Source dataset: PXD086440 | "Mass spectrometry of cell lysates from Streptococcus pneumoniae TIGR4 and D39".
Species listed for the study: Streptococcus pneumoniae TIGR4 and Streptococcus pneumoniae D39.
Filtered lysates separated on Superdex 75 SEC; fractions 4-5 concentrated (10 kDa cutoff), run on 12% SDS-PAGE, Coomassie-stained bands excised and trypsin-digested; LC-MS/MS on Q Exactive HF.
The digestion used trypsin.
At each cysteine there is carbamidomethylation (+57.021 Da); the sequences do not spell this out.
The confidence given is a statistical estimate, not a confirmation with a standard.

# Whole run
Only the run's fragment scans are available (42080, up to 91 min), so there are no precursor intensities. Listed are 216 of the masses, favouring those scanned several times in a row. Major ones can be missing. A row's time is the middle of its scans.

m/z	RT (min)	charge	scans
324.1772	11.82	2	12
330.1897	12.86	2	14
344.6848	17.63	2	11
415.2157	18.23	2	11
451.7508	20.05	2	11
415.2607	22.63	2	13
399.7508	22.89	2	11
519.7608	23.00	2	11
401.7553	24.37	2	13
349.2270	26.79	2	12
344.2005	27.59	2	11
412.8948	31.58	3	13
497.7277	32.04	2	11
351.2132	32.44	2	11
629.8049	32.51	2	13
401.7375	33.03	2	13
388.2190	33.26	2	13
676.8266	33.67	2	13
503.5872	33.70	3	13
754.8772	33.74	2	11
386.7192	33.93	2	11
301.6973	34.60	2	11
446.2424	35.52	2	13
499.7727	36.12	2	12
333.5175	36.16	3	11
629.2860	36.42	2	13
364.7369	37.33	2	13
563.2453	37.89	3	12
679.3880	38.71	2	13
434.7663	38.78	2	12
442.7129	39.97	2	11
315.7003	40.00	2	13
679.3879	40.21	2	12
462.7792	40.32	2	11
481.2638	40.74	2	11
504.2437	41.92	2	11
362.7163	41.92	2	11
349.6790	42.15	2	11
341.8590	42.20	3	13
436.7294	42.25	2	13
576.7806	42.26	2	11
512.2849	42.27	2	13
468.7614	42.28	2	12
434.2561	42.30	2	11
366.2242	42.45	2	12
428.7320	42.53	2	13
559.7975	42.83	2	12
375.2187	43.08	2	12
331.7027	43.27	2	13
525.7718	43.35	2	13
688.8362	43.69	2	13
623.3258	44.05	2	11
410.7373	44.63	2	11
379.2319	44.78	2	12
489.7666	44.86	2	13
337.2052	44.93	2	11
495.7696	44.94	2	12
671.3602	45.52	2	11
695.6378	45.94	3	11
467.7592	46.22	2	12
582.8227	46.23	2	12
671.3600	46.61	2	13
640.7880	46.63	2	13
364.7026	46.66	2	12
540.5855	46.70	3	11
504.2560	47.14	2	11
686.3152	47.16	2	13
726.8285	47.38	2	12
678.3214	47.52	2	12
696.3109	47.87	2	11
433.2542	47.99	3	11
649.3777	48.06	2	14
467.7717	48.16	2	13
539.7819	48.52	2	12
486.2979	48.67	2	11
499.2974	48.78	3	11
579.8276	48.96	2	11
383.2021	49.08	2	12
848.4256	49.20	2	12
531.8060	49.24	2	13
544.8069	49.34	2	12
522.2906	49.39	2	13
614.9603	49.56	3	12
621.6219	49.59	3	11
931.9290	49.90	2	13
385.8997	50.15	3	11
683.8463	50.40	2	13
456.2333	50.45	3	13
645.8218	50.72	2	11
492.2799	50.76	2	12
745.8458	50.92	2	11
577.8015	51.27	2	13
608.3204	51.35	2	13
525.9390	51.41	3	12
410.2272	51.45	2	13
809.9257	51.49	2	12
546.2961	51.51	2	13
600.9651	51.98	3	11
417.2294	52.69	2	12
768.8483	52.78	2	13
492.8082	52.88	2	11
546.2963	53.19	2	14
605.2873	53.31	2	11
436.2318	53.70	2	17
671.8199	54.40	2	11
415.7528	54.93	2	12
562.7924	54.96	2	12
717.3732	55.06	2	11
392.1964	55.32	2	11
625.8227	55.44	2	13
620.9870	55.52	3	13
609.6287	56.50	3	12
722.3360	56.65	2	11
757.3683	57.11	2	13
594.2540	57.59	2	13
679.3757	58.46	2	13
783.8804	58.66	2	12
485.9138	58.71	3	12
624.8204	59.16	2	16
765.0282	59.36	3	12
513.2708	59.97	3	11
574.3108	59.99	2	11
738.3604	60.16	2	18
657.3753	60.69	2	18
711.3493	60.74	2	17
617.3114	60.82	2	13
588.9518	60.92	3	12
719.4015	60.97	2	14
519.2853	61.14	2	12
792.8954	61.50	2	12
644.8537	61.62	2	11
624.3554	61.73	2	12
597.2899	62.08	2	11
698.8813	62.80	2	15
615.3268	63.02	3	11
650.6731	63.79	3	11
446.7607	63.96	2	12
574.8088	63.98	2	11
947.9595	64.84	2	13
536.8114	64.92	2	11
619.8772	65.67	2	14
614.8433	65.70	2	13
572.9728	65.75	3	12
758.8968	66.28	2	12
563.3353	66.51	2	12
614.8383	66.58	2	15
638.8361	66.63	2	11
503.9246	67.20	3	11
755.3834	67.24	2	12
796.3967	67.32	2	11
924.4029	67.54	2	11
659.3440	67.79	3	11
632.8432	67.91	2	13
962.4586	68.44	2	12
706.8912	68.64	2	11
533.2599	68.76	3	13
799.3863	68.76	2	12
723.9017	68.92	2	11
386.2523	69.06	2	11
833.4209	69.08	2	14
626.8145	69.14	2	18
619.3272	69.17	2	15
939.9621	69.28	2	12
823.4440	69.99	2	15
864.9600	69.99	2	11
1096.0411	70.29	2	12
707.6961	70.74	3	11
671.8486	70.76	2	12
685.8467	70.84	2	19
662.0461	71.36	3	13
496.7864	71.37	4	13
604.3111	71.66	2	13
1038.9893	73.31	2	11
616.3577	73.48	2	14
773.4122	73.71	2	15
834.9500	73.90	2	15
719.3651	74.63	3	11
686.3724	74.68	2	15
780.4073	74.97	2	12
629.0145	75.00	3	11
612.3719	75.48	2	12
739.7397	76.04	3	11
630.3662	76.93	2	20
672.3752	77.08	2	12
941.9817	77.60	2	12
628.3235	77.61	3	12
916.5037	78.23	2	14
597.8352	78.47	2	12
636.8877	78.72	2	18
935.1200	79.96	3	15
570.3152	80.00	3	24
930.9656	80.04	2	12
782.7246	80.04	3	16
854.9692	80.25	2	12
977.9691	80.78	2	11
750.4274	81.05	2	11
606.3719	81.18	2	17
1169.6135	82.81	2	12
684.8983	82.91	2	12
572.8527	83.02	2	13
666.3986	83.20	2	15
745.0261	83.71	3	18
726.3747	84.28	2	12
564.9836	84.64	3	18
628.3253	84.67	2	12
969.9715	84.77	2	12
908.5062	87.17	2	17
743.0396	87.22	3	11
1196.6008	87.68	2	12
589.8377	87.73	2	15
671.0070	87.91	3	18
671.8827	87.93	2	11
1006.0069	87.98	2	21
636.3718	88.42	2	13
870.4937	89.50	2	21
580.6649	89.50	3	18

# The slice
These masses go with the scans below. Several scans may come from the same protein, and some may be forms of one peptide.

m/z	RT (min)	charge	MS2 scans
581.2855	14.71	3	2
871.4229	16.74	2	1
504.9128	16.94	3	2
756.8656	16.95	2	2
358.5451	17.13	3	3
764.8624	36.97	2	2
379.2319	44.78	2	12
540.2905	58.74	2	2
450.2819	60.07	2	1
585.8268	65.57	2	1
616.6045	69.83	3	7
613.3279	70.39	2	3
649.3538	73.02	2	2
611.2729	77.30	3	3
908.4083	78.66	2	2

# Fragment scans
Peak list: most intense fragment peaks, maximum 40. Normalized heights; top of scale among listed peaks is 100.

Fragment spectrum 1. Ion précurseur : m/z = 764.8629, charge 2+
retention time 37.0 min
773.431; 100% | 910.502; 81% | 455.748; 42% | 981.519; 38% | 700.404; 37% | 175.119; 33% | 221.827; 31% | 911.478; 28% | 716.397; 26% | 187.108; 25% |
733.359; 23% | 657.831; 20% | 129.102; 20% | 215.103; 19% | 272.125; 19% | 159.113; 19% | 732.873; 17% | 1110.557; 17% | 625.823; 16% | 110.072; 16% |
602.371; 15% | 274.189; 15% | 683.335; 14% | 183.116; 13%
Match: VDGM(+15.99)EAHGNSQIVR, probability 99%
Fragment annotation:
ion	m/z
imm H	110.072
y1	175.119
a2	187.108
b2	215.103
b3	272.125
y2	274.189
y8²⁺	455.748
y5	602.371
y6	716.397
y7	773.431
y8	910.502
y9	981.519
y10	1110.557

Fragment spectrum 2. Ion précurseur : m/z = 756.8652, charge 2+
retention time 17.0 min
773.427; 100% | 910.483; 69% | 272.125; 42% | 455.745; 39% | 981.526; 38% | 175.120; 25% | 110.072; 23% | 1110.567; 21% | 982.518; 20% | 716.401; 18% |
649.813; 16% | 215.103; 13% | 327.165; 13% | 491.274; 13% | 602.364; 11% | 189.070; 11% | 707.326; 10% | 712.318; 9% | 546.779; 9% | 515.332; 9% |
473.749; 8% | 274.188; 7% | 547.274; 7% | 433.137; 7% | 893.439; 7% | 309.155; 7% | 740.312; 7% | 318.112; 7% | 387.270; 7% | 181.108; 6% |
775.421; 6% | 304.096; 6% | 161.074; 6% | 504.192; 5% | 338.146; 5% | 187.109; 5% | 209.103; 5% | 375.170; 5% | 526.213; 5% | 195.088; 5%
Against scan 1, the neutral mass is about 16.00 Da lighter. Shared peaks include that scan's y2, y5, y6, y7, y8, y8²⁺, y9 and y10.
Match: VDGMEAHGNSQIVR, probability 99%
Fragment annotation:
ion	m/z
imm H	110.072
int(GM-CO)	161.074
y1	175.120
int(AH-CO)	181.108
a2	187.109
int(GM)	189.070
int(HG)	195.088
int(AH)	209.103
b2	215.103
b3	272.125
y2	274.188
int(DGM)	304.096
int(GME)	318.112
int(EAH)	338.146
y3	387.270
int(DGME)	433.137
y8²⁺	455.745
y9²⁺	491.274
y4	515.332
y10-H2O²⁺	546.779
y10-NH3²⁺	547.274
y5	602.364
y12²⁺	649.813
y13²⁺	707.326
y6	716.401
b7	740.312
y7	773.427
y8	910.483
y9	981.526
y10	1110.567

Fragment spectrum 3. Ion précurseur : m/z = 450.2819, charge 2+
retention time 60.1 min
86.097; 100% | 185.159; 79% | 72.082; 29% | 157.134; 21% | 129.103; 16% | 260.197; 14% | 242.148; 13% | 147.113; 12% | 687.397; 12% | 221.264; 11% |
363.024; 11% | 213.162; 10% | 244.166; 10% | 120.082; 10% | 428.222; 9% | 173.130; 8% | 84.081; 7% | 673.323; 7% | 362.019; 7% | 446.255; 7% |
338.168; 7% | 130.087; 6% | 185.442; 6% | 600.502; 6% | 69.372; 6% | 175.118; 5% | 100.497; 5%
Match: LVGALADIK, probability 75%
Fragment annotation:
ion	m/z
imm V	72.082
imm K-NH3	84.081
imm L/I	86.097
y1-H2O	129.103
y1-NH3	130.087
y1	147.113
b2	213.162
y2	260.197
y4	446.255
y7	687.397

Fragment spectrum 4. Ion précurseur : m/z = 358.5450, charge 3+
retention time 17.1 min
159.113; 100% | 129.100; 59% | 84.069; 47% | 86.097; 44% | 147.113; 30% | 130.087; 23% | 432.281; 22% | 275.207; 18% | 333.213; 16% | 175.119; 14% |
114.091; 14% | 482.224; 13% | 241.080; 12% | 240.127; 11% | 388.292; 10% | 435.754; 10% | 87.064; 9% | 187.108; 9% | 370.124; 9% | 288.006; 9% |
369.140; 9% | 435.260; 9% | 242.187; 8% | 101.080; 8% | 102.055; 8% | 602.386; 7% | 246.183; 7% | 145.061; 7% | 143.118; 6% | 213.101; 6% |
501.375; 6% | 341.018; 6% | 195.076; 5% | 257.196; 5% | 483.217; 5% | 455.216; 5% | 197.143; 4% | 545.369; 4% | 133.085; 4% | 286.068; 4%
Match: SVQEEIIKK, probability 99%
Fragment annotation:
ion	m/z
imm L/I	86.097
imm E	102.055
y1-NH3	130.087
y1	147.113
a2	159.113
b2	187.108
int(IK)	242.187
y2-H2O	257.196
y2	275.207
y3	388.292
y7-H2O²⁺	435.260
y7-NH3²⁺	435.754
y4	501.375
Looks chimeric with: NGIVSVK/2 at m/z 358.72, with y2 246.183, y3 333.213, y4 432.281, y5 545.369, y6 602.386

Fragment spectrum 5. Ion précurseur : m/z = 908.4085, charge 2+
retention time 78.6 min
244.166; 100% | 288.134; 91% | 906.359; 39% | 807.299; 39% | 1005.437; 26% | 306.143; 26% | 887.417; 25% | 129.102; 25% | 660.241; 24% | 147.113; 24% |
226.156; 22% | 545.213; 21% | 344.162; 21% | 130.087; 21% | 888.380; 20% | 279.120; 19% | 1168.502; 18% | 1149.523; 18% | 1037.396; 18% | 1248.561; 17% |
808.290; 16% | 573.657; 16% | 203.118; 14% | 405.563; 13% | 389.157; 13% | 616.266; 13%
Match: GTFMMVFDHYEDVPK, probability 90%
Fragment annotation:
ion	m/z
y1-H2O	129.102
y1-NH3	130.087
y1	147.113
y2-H2O	226.156
y2	244.166
b3-H2O	288.134
b3	306.143
y7	887.417
y9	1149.523

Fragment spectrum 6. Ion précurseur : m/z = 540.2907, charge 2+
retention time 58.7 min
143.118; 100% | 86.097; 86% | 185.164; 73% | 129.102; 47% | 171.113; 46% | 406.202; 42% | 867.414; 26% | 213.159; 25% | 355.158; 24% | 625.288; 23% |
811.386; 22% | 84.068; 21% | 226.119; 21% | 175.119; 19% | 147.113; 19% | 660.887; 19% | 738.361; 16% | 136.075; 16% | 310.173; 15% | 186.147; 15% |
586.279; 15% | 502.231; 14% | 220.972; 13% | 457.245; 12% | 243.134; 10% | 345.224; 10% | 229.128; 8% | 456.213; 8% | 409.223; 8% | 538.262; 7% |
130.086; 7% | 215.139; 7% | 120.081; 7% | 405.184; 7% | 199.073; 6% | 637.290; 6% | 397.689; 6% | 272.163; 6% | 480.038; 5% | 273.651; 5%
Match: VIELSEYAR, probability 99%
Fragment annotation:
ion	m/z
imm L/I	86.097
imm Y	136.075
y1	175.119
a2	185.164
b2	213.159
y2-NH3	229.128
y3	409.223
y4	538.262
y5	625.288
y7	867.414

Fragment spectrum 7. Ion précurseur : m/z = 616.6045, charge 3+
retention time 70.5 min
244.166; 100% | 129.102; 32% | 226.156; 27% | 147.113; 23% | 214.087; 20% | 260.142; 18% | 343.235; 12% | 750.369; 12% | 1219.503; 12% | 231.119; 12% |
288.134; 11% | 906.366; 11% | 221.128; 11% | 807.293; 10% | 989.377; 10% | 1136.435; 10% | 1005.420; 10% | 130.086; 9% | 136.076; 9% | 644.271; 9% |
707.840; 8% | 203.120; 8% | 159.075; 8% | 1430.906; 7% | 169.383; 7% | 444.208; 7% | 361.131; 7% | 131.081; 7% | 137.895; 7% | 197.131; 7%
Match: GTFM(+15.99)M(+15.99)VFDHYEDVPK, probability 90%
Fragment annotation:
ion	m/z
y1-H2O	129.102
y1-NH3	130.086
a2	131.081
imm Y	136.076
y1	147.113
b2	159.075
int(VP)	197.131
y2-H2O	226.156
y2	244.166
b3-H2O	288.134
y3	343.235
y6	750.369

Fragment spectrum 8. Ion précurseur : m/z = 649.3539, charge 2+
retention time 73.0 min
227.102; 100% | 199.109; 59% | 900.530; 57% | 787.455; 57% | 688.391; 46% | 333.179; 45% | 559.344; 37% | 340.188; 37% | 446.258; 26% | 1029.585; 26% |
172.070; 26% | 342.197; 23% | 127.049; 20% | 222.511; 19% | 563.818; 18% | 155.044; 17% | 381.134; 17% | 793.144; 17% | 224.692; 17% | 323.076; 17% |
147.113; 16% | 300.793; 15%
Match: GNPELVELLGEK, probability 99%
Fragment annotation:
ion	m/z
y1	147.113
b2-NH3	155.044
b2	172.070
int(PE-CO)	199.109
int(PE)	227.102
y3	333.179
int(PEL)	340.188
b4-NH3	381.134
y4	446.258
y5	559.344
y10²⁺	563.818
y6	688.391
y7	787.455
y8	900.530
y9	1029.585

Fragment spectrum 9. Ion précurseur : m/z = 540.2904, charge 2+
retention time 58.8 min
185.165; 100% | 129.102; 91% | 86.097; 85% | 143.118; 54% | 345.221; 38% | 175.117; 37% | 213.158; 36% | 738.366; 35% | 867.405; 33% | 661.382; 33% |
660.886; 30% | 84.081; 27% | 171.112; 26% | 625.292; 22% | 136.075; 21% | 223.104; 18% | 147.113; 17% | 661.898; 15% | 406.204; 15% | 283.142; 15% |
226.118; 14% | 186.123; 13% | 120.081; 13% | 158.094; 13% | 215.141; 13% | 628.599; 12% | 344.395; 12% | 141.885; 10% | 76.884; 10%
The same precursor as scan 6 and at about the same time. Recurring here: that scan's b2, y1, y5 and y7.
Match: VIELSEYAR, probability 99%
Fragment annotation:
ion	m/z
imm L/I	86.097
imm Y	136.075
y1-NH3	158.094
y1	175.117
a2	185.165
b2	213.158
y5	625.292
y6	738.366
y7	867.405

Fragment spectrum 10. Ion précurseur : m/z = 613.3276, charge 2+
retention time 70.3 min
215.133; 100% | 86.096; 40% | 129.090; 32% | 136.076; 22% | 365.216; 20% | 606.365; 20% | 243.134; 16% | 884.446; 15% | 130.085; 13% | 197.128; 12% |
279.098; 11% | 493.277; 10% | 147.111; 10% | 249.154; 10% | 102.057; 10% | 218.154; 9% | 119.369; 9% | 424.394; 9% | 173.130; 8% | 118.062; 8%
Match: EIVDYIQFAK, probability 99%
Fragment annotation:
ion	m/z
imm L/I	86.096
a1	102.057
y1-NH3	130.085
imm Y	136.076
y1	147.111
y2	218.154
b2	243.134
int(DY)	279.098
y3	365.216
y4	493.277
y5	606.365
y7	884.446

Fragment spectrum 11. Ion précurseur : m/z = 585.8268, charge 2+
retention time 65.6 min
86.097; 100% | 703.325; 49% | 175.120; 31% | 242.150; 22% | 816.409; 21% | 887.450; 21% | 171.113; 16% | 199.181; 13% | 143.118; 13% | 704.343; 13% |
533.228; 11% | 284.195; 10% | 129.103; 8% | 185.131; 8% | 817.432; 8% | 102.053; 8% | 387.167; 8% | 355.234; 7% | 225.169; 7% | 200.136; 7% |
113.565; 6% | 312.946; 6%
Match: IGIALGLENDR, probability 99%
Fragment annotation:
ion	m/z
imm L/I	86.097
imm E	102.053
a2	143.118
b2	171.113
y1	175.120
int(GIA)	242.150
b3	284.195
b4	355.234
y3-NH3	387.167
y4	533.228
y6	703.325
y7	816.409
y8	887.450

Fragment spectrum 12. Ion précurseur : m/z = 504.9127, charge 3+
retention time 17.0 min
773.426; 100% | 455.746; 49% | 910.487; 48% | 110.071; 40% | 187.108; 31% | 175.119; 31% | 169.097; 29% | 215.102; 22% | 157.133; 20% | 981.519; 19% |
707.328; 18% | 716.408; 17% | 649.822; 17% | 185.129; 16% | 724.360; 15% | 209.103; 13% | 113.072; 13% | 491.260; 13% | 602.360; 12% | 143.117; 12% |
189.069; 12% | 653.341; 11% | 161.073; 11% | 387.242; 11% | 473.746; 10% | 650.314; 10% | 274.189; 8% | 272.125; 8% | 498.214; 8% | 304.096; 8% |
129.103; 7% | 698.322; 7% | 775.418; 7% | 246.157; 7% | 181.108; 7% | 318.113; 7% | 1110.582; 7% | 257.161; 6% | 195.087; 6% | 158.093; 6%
The same neutral mass as scan 2, at another charge and at about the same time. The peaks in common include scan 2's y6, y7, y8, y8²⁺, y9, y10, y12²⁺ and y13²⁺.
Match: VDGMEAHGNSQIVR, probability 99%
Fragment annotation:
ion	m/z
imm H	110.071
y1-NH3	158.093
int(GM-CO)	161.073
y1	175.119
int(AH-CO)	181.108
a2	187.108
int(GM)	189.069
int(HG)	195.087
int(AH)	209.103
b2	215.102
y2-NH3	257.161
b3	272.125
y2	274.189
int(DGM)	304.096
int(GME)	318.113
y8²⁺	455.746
y9²⁺	491.260
y5	602.360
y12²⁺	649.822
y13-H2O²⁺	698.322
y13²⁺	707.328
y6	716.408
y7	773.426
y8	910.487
y9	981.519
y10	1110.582

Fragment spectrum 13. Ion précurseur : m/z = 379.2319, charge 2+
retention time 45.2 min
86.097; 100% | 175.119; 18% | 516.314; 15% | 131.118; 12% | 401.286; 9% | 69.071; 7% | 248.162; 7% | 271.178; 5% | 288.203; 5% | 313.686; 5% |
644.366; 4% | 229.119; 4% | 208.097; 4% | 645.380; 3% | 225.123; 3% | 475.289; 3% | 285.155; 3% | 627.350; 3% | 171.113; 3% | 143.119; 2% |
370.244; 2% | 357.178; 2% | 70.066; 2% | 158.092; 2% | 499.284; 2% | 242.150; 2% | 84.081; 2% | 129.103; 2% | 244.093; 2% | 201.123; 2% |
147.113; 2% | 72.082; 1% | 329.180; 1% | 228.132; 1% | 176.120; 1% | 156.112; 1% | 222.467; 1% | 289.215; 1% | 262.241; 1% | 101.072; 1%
Match: GIADLIR, probability 98%
Fragment annotation:
ion	m/z
imm L/I	86.097
a2	143.119
y1-NH3	158.092
b2	171.113
y1	175.119
int(DL-CO)	201.123
int(DL)	229.119
b3	242.150
y2-NH3	271.178
y2	288.203
a4	329.180
b4	357.178
y3	401.286
y4-NH3	499.284
y4	516.314

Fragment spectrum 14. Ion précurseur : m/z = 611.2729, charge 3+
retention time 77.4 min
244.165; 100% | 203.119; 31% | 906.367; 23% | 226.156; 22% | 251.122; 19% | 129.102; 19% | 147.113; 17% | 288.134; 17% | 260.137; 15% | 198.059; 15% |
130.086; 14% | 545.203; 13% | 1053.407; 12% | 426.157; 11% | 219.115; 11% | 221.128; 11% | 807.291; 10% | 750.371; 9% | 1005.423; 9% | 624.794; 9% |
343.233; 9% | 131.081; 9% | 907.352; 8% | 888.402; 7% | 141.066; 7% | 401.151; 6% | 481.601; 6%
Compared with scan 7, this peptide measures about 15.99 Da lighter. Recurring here: that scan's y1, y2, y3 and y6.
Match: GTFMM(+15.99)VFDHYEDVPK, probability 50%; or GTFM(+15.99)MVFDHYEDVPK, probability 35%
The site of the modification is ambiguous.
Fragment annotation for the leading candidate:
ion	m/z
y1-H2O	129.102
y1-NH3	130.086
a2	131.081
b2-H2O	141.066
y1	147.113
y2-H2O	226.156
y2	244.165
b3-H2O	288.134
y3	343.233
y10²⁺	624.794
y6	750.371

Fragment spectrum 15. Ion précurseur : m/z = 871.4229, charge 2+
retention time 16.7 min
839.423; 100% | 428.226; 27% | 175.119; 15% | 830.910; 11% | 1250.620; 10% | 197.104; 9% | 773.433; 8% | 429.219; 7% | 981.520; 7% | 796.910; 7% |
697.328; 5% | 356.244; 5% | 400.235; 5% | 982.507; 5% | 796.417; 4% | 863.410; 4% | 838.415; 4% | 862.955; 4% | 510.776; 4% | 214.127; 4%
Against scan 1, the neutral mass is about 213.12 Da heavier. Shared peaks include that scan's y1, y7 and y9. Moved by the same mass: that scan's b2 to 428.226 (b4 here).
Match: GRVDGM(+15.99)EAHGNSQIVR, probability 90%
Fragment annotation:
ion	m/z
y1	175.119
b2-NH3	197.104
b2	214.127
b4	428.226
b7-CH4SO	697.328
y7	773.433
p-CH4SO²⁺	839.423
y9	981.520
y12-CH4SO	1250.620

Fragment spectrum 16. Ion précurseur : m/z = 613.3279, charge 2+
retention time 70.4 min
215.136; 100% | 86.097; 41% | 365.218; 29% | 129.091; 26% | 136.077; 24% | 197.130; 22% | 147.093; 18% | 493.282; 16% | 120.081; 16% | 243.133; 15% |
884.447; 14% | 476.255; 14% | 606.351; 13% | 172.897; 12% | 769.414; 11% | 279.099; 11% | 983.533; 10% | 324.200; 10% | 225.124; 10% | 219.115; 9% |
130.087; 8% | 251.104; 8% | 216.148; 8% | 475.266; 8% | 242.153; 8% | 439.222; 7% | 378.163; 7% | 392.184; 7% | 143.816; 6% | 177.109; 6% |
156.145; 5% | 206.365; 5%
The same precursor as scan 10 and at about the same time. Shared peaks include that scan's b2, y3, y4, y5 and y7.
Match: EIVDYIQFAK, probability 99%
Fragment annotation:
ion	m/z
imm L/I	86.097
imm F	120.081
y1-NH3	130.087
imm Y	136.077
a2	215.136
b2-H2O	225.124
b2	243.133
int(DY)	279.099
y3	365.218
int(VDY)	378.163
b4-H2O	439.222
y4-H2O	475.266
y4-NH3	476.255
y4	493.282
y5	606.351
y6	769.414
y7	884.447
y8	983.533

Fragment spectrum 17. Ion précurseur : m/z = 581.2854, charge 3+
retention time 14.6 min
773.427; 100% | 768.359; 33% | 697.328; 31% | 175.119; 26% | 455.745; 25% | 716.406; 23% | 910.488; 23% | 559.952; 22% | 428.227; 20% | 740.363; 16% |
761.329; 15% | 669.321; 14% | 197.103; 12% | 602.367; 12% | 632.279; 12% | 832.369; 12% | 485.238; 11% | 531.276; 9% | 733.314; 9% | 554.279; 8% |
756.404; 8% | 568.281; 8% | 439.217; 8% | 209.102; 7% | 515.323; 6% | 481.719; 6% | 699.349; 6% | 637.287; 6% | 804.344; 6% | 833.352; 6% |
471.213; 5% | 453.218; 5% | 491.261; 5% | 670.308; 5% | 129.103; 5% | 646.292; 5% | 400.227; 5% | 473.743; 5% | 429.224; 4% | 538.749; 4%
The same neutral mass as scan 15, in a different charge state, but 2 min earlier. Recurring here: scan 15's b4, y1 and y7.
Match: GRVDGM(+15.99)EAHGNSQIVR, probability 99%
Fragment annotation:
ion	m/z
y1	175.119
b2-NH3	197.103
int(AH)	209.102
b4	428.227
y8²⁺	455.745
b5	485.238
y9²⁺	491.261
y4	515.323
p-CH4SO³⁺	559.952
b6-CH4SO	568.281
y5	602.367
b6	632.279
b7-CH4SO	697.328
y6	716.406
y7-NH3	756.404
b7	761.329
b8-CH4SO	768.359
y7	773.427
b8	832.369
y8	910.488

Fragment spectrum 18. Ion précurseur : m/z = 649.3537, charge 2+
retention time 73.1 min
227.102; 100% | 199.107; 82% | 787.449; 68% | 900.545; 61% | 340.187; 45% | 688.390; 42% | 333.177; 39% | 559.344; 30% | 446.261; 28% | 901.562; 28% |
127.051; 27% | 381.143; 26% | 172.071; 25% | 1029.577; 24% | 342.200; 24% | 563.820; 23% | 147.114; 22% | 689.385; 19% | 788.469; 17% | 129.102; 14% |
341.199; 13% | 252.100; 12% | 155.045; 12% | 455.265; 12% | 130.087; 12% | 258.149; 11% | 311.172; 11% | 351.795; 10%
Same precursor as scan 8 and at about the same time. The peaks in common include scan 8's y3, y4, y5, y6, y7, y8, y9 and y10²⁺.
Match: GNPELVELLGEK, probability 99%
Fragment annotation:
ion	m/z
y1-H2O	129.102
y1-NH3	130.087
y1	147.114
b2-NH3	155.045
b2	172.071
int(PE-CO)	199.107
int(PE)	227.102
b3-NH3	252.100
y2-H2O	258.149
y3	333.177
int(PEL)	340.187
int(ELV)	342.200
b4-NH3	381.143
y4	446.261
y5	559.344
y10²⁺	563.820
y6	688.390
y7	787.449
y8	900.545
y9	1029.577

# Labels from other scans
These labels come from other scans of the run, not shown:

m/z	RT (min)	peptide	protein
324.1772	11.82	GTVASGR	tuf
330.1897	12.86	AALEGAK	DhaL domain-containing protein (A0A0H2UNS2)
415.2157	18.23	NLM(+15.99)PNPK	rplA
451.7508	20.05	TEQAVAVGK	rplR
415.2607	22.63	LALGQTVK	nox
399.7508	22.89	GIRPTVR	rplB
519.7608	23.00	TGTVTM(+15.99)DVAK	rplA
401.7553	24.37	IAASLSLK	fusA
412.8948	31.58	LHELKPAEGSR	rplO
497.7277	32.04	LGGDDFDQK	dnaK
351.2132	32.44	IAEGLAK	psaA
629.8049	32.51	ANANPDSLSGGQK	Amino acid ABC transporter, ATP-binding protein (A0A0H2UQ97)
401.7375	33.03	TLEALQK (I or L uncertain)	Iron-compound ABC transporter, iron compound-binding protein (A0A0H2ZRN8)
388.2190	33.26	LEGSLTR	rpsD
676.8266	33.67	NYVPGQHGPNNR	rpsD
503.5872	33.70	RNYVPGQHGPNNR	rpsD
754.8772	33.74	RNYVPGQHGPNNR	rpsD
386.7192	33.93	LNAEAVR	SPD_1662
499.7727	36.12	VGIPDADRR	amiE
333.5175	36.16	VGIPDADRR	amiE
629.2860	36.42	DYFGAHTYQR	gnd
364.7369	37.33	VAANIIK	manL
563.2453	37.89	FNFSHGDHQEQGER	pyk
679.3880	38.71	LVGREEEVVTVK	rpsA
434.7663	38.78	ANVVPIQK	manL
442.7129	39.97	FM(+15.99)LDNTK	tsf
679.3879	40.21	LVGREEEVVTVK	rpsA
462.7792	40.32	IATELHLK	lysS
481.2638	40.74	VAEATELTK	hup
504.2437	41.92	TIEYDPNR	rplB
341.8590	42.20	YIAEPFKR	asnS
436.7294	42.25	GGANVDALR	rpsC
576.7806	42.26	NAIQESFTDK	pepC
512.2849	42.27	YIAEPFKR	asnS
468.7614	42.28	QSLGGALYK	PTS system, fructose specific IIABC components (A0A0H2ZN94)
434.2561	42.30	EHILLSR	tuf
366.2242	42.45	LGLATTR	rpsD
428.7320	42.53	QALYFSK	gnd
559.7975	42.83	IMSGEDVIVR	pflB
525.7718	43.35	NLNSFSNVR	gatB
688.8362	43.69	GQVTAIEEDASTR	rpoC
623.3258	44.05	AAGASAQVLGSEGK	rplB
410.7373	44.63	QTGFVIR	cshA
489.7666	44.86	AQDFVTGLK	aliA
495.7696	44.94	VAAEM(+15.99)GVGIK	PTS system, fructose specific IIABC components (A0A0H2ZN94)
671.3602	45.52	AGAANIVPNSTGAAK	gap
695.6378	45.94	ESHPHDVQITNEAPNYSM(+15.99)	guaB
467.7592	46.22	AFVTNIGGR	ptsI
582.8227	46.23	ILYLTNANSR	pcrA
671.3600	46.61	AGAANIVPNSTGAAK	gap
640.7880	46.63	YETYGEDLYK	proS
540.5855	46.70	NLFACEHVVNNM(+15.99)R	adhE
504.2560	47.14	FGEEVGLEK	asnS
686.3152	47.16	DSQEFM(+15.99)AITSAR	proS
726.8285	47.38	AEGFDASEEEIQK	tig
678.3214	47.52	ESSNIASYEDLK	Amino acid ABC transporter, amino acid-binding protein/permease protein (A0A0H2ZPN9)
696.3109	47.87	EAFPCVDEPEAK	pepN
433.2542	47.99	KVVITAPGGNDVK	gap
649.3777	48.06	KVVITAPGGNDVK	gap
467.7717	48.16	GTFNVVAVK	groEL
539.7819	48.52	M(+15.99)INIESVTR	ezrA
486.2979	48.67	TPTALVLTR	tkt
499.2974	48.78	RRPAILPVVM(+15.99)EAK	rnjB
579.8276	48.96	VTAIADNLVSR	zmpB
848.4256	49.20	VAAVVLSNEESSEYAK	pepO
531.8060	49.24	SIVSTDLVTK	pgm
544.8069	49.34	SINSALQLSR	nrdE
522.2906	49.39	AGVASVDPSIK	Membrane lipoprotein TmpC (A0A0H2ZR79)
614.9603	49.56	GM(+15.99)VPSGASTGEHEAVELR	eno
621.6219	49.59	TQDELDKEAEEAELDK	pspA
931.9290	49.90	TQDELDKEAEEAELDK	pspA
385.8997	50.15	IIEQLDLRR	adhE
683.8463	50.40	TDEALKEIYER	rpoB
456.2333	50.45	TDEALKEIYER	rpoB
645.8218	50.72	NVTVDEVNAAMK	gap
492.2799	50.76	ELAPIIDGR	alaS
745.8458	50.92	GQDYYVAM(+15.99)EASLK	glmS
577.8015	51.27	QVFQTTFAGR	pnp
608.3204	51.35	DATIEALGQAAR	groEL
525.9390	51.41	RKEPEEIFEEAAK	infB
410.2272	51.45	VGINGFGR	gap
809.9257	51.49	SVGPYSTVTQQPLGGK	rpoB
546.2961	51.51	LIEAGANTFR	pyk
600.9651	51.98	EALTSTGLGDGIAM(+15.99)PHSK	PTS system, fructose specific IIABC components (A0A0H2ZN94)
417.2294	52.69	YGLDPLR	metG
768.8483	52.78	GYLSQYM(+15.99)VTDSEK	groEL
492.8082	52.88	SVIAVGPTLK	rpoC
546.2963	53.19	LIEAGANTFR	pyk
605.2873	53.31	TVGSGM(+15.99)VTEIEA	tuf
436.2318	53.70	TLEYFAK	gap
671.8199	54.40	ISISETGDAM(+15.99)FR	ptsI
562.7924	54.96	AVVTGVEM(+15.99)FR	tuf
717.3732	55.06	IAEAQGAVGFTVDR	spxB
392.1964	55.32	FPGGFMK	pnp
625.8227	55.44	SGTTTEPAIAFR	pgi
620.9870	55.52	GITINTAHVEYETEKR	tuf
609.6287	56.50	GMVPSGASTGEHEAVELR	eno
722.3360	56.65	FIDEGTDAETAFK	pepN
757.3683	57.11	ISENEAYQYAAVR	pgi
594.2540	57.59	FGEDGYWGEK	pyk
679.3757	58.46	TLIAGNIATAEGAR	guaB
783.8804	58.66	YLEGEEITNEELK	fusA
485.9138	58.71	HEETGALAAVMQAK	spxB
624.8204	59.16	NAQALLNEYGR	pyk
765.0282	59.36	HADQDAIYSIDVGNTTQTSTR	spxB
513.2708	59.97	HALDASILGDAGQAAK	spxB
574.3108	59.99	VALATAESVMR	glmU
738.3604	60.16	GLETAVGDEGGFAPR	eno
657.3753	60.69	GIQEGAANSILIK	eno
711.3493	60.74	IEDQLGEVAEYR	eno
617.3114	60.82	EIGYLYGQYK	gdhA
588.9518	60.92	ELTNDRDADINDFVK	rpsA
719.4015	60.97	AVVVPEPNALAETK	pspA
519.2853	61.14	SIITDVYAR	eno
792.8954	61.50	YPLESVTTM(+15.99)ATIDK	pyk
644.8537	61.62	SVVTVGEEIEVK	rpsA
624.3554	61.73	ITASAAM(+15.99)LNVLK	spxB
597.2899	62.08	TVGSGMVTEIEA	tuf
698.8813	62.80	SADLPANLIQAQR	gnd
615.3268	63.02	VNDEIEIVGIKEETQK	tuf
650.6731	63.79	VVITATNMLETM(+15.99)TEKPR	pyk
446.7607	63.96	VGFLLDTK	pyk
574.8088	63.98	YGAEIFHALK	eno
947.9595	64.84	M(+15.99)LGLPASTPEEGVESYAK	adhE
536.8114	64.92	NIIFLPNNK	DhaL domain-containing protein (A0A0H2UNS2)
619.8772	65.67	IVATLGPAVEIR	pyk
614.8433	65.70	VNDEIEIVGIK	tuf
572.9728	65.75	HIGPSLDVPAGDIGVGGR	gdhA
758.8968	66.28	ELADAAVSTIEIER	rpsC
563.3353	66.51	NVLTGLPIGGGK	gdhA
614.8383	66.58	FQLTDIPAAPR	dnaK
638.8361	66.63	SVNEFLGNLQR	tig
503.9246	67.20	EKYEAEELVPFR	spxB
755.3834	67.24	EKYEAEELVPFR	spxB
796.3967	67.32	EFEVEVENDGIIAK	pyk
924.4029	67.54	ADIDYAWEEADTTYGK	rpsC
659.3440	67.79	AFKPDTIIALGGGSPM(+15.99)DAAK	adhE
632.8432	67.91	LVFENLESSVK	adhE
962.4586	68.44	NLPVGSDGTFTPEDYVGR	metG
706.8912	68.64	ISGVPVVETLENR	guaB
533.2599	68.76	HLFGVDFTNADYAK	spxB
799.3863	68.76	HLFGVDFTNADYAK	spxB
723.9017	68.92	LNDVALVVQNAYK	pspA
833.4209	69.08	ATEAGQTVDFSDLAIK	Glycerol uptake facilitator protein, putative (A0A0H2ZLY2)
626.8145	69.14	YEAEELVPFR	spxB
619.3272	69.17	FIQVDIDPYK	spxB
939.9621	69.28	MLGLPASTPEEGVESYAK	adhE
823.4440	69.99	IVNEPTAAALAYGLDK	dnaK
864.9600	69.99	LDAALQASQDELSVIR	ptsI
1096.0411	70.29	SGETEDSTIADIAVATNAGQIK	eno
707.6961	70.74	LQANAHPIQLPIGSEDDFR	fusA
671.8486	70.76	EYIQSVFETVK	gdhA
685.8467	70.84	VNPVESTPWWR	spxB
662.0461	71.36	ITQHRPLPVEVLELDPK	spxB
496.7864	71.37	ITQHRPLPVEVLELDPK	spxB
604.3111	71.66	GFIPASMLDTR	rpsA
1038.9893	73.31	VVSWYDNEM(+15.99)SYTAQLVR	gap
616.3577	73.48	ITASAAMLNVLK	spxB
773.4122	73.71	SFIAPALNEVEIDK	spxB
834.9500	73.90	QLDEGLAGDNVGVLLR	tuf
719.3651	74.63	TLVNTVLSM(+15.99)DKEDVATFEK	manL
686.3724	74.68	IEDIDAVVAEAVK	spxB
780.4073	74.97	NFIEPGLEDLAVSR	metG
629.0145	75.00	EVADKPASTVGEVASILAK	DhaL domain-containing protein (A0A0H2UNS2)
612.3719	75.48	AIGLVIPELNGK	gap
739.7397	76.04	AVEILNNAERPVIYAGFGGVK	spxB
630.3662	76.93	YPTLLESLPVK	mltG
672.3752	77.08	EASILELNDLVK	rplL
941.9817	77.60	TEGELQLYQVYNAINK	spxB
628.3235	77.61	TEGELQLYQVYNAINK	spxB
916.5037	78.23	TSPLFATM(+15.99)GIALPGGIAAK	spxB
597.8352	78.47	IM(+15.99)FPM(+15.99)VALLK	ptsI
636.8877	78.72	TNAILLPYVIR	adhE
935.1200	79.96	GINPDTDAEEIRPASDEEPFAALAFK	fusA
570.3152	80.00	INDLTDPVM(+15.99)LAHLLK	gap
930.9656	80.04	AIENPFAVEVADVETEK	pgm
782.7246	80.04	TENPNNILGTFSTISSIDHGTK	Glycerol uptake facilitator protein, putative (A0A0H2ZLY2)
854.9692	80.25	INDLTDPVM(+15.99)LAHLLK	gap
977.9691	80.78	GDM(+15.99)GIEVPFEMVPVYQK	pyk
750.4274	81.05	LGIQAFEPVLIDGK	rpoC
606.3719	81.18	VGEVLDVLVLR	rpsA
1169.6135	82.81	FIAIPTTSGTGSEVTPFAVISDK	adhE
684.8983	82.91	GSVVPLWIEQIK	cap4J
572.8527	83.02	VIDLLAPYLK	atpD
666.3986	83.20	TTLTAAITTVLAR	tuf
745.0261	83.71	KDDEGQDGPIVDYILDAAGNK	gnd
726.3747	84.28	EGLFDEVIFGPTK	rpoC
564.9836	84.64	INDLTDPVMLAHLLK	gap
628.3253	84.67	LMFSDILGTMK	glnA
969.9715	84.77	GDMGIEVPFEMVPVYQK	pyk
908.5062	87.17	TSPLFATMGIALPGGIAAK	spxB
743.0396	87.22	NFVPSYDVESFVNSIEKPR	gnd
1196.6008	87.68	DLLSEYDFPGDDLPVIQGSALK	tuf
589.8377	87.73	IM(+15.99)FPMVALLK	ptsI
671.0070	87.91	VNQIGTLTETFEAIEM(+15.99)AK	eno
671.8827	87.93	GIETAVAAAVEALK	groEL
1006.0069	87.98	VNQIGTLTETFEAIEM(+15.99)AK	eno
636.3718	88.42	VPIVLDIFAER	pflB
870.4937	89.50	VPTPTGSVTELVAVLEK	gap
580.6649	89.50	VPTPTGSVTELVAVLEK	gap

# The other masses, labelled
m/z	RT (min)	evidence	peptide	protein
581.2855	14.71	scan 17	GRVDGM(+15.99)EAHGNSQIVR	fusA
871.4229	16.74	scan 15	GRVDGM(+15.99)EAHGNSQIVR	fusA
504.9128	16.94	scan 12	VDGMEAHGNSQIVR	fusA
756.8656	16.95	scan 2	VDGMEAHGNSQIVR	fusA
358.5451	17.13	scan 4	SVQEEIIKK	fusA
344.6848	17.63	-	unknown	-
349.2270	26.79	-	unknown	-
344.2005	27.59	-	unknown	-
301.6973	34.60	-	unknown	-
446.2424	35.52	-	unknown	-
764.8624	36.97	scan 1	VDGM(+15.99)EAHGNSQIVR	fusA
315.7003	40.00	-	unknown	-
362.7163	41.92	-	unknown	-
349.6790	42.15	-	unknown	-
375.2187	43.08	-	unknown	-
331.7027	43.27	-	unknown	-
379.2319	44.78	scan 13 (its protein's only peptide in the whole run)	GIADLIR	Bacterial mobilization protein (A0A4I1R225) (rests on one peptide)
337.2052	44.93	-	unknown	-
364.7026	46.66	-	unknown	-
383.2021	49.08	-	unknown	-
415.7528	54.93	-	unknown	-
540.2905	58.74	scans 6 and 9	VIELSEYAR	cad
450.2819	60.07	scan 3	LVGALADIK (uncertain)	cad, if the peptide is right
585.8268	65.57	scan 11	IGIALGLENDR	cad
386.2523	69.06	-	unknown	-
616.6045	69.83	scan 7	GTFM(+15.99)M(+15.99)VFDHYEDVPK	fusA
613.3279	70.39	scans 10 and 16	EIVDYIQFAK	cad
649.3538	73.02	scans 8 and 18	GNPELVELLGEK	cad
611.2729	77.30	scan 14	GTFMM(+15.99)VFDHYEDVPK (site uncertain)	fusA
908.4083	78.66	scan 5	GTFMMVFDHYEDVPK	fusA

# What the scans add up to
- Scans 1, 2, 4, 5, 7, 12, 14, 15 and 17: 4 peptides of Elongation factor G (fusA, Q04MH7). These scans cover residues 627-642 and 665-688 of its 693 residues.
- Scans 6, 8, 9, 10, 11, 16 and 18: 4 peptides of Lysine decarboxylase (cad, A0A0H2ZRA0). These scans cover residues 36-47, 142-152, 288-296 and 452-461 of its 491 residues. Scan 3 may belong here too.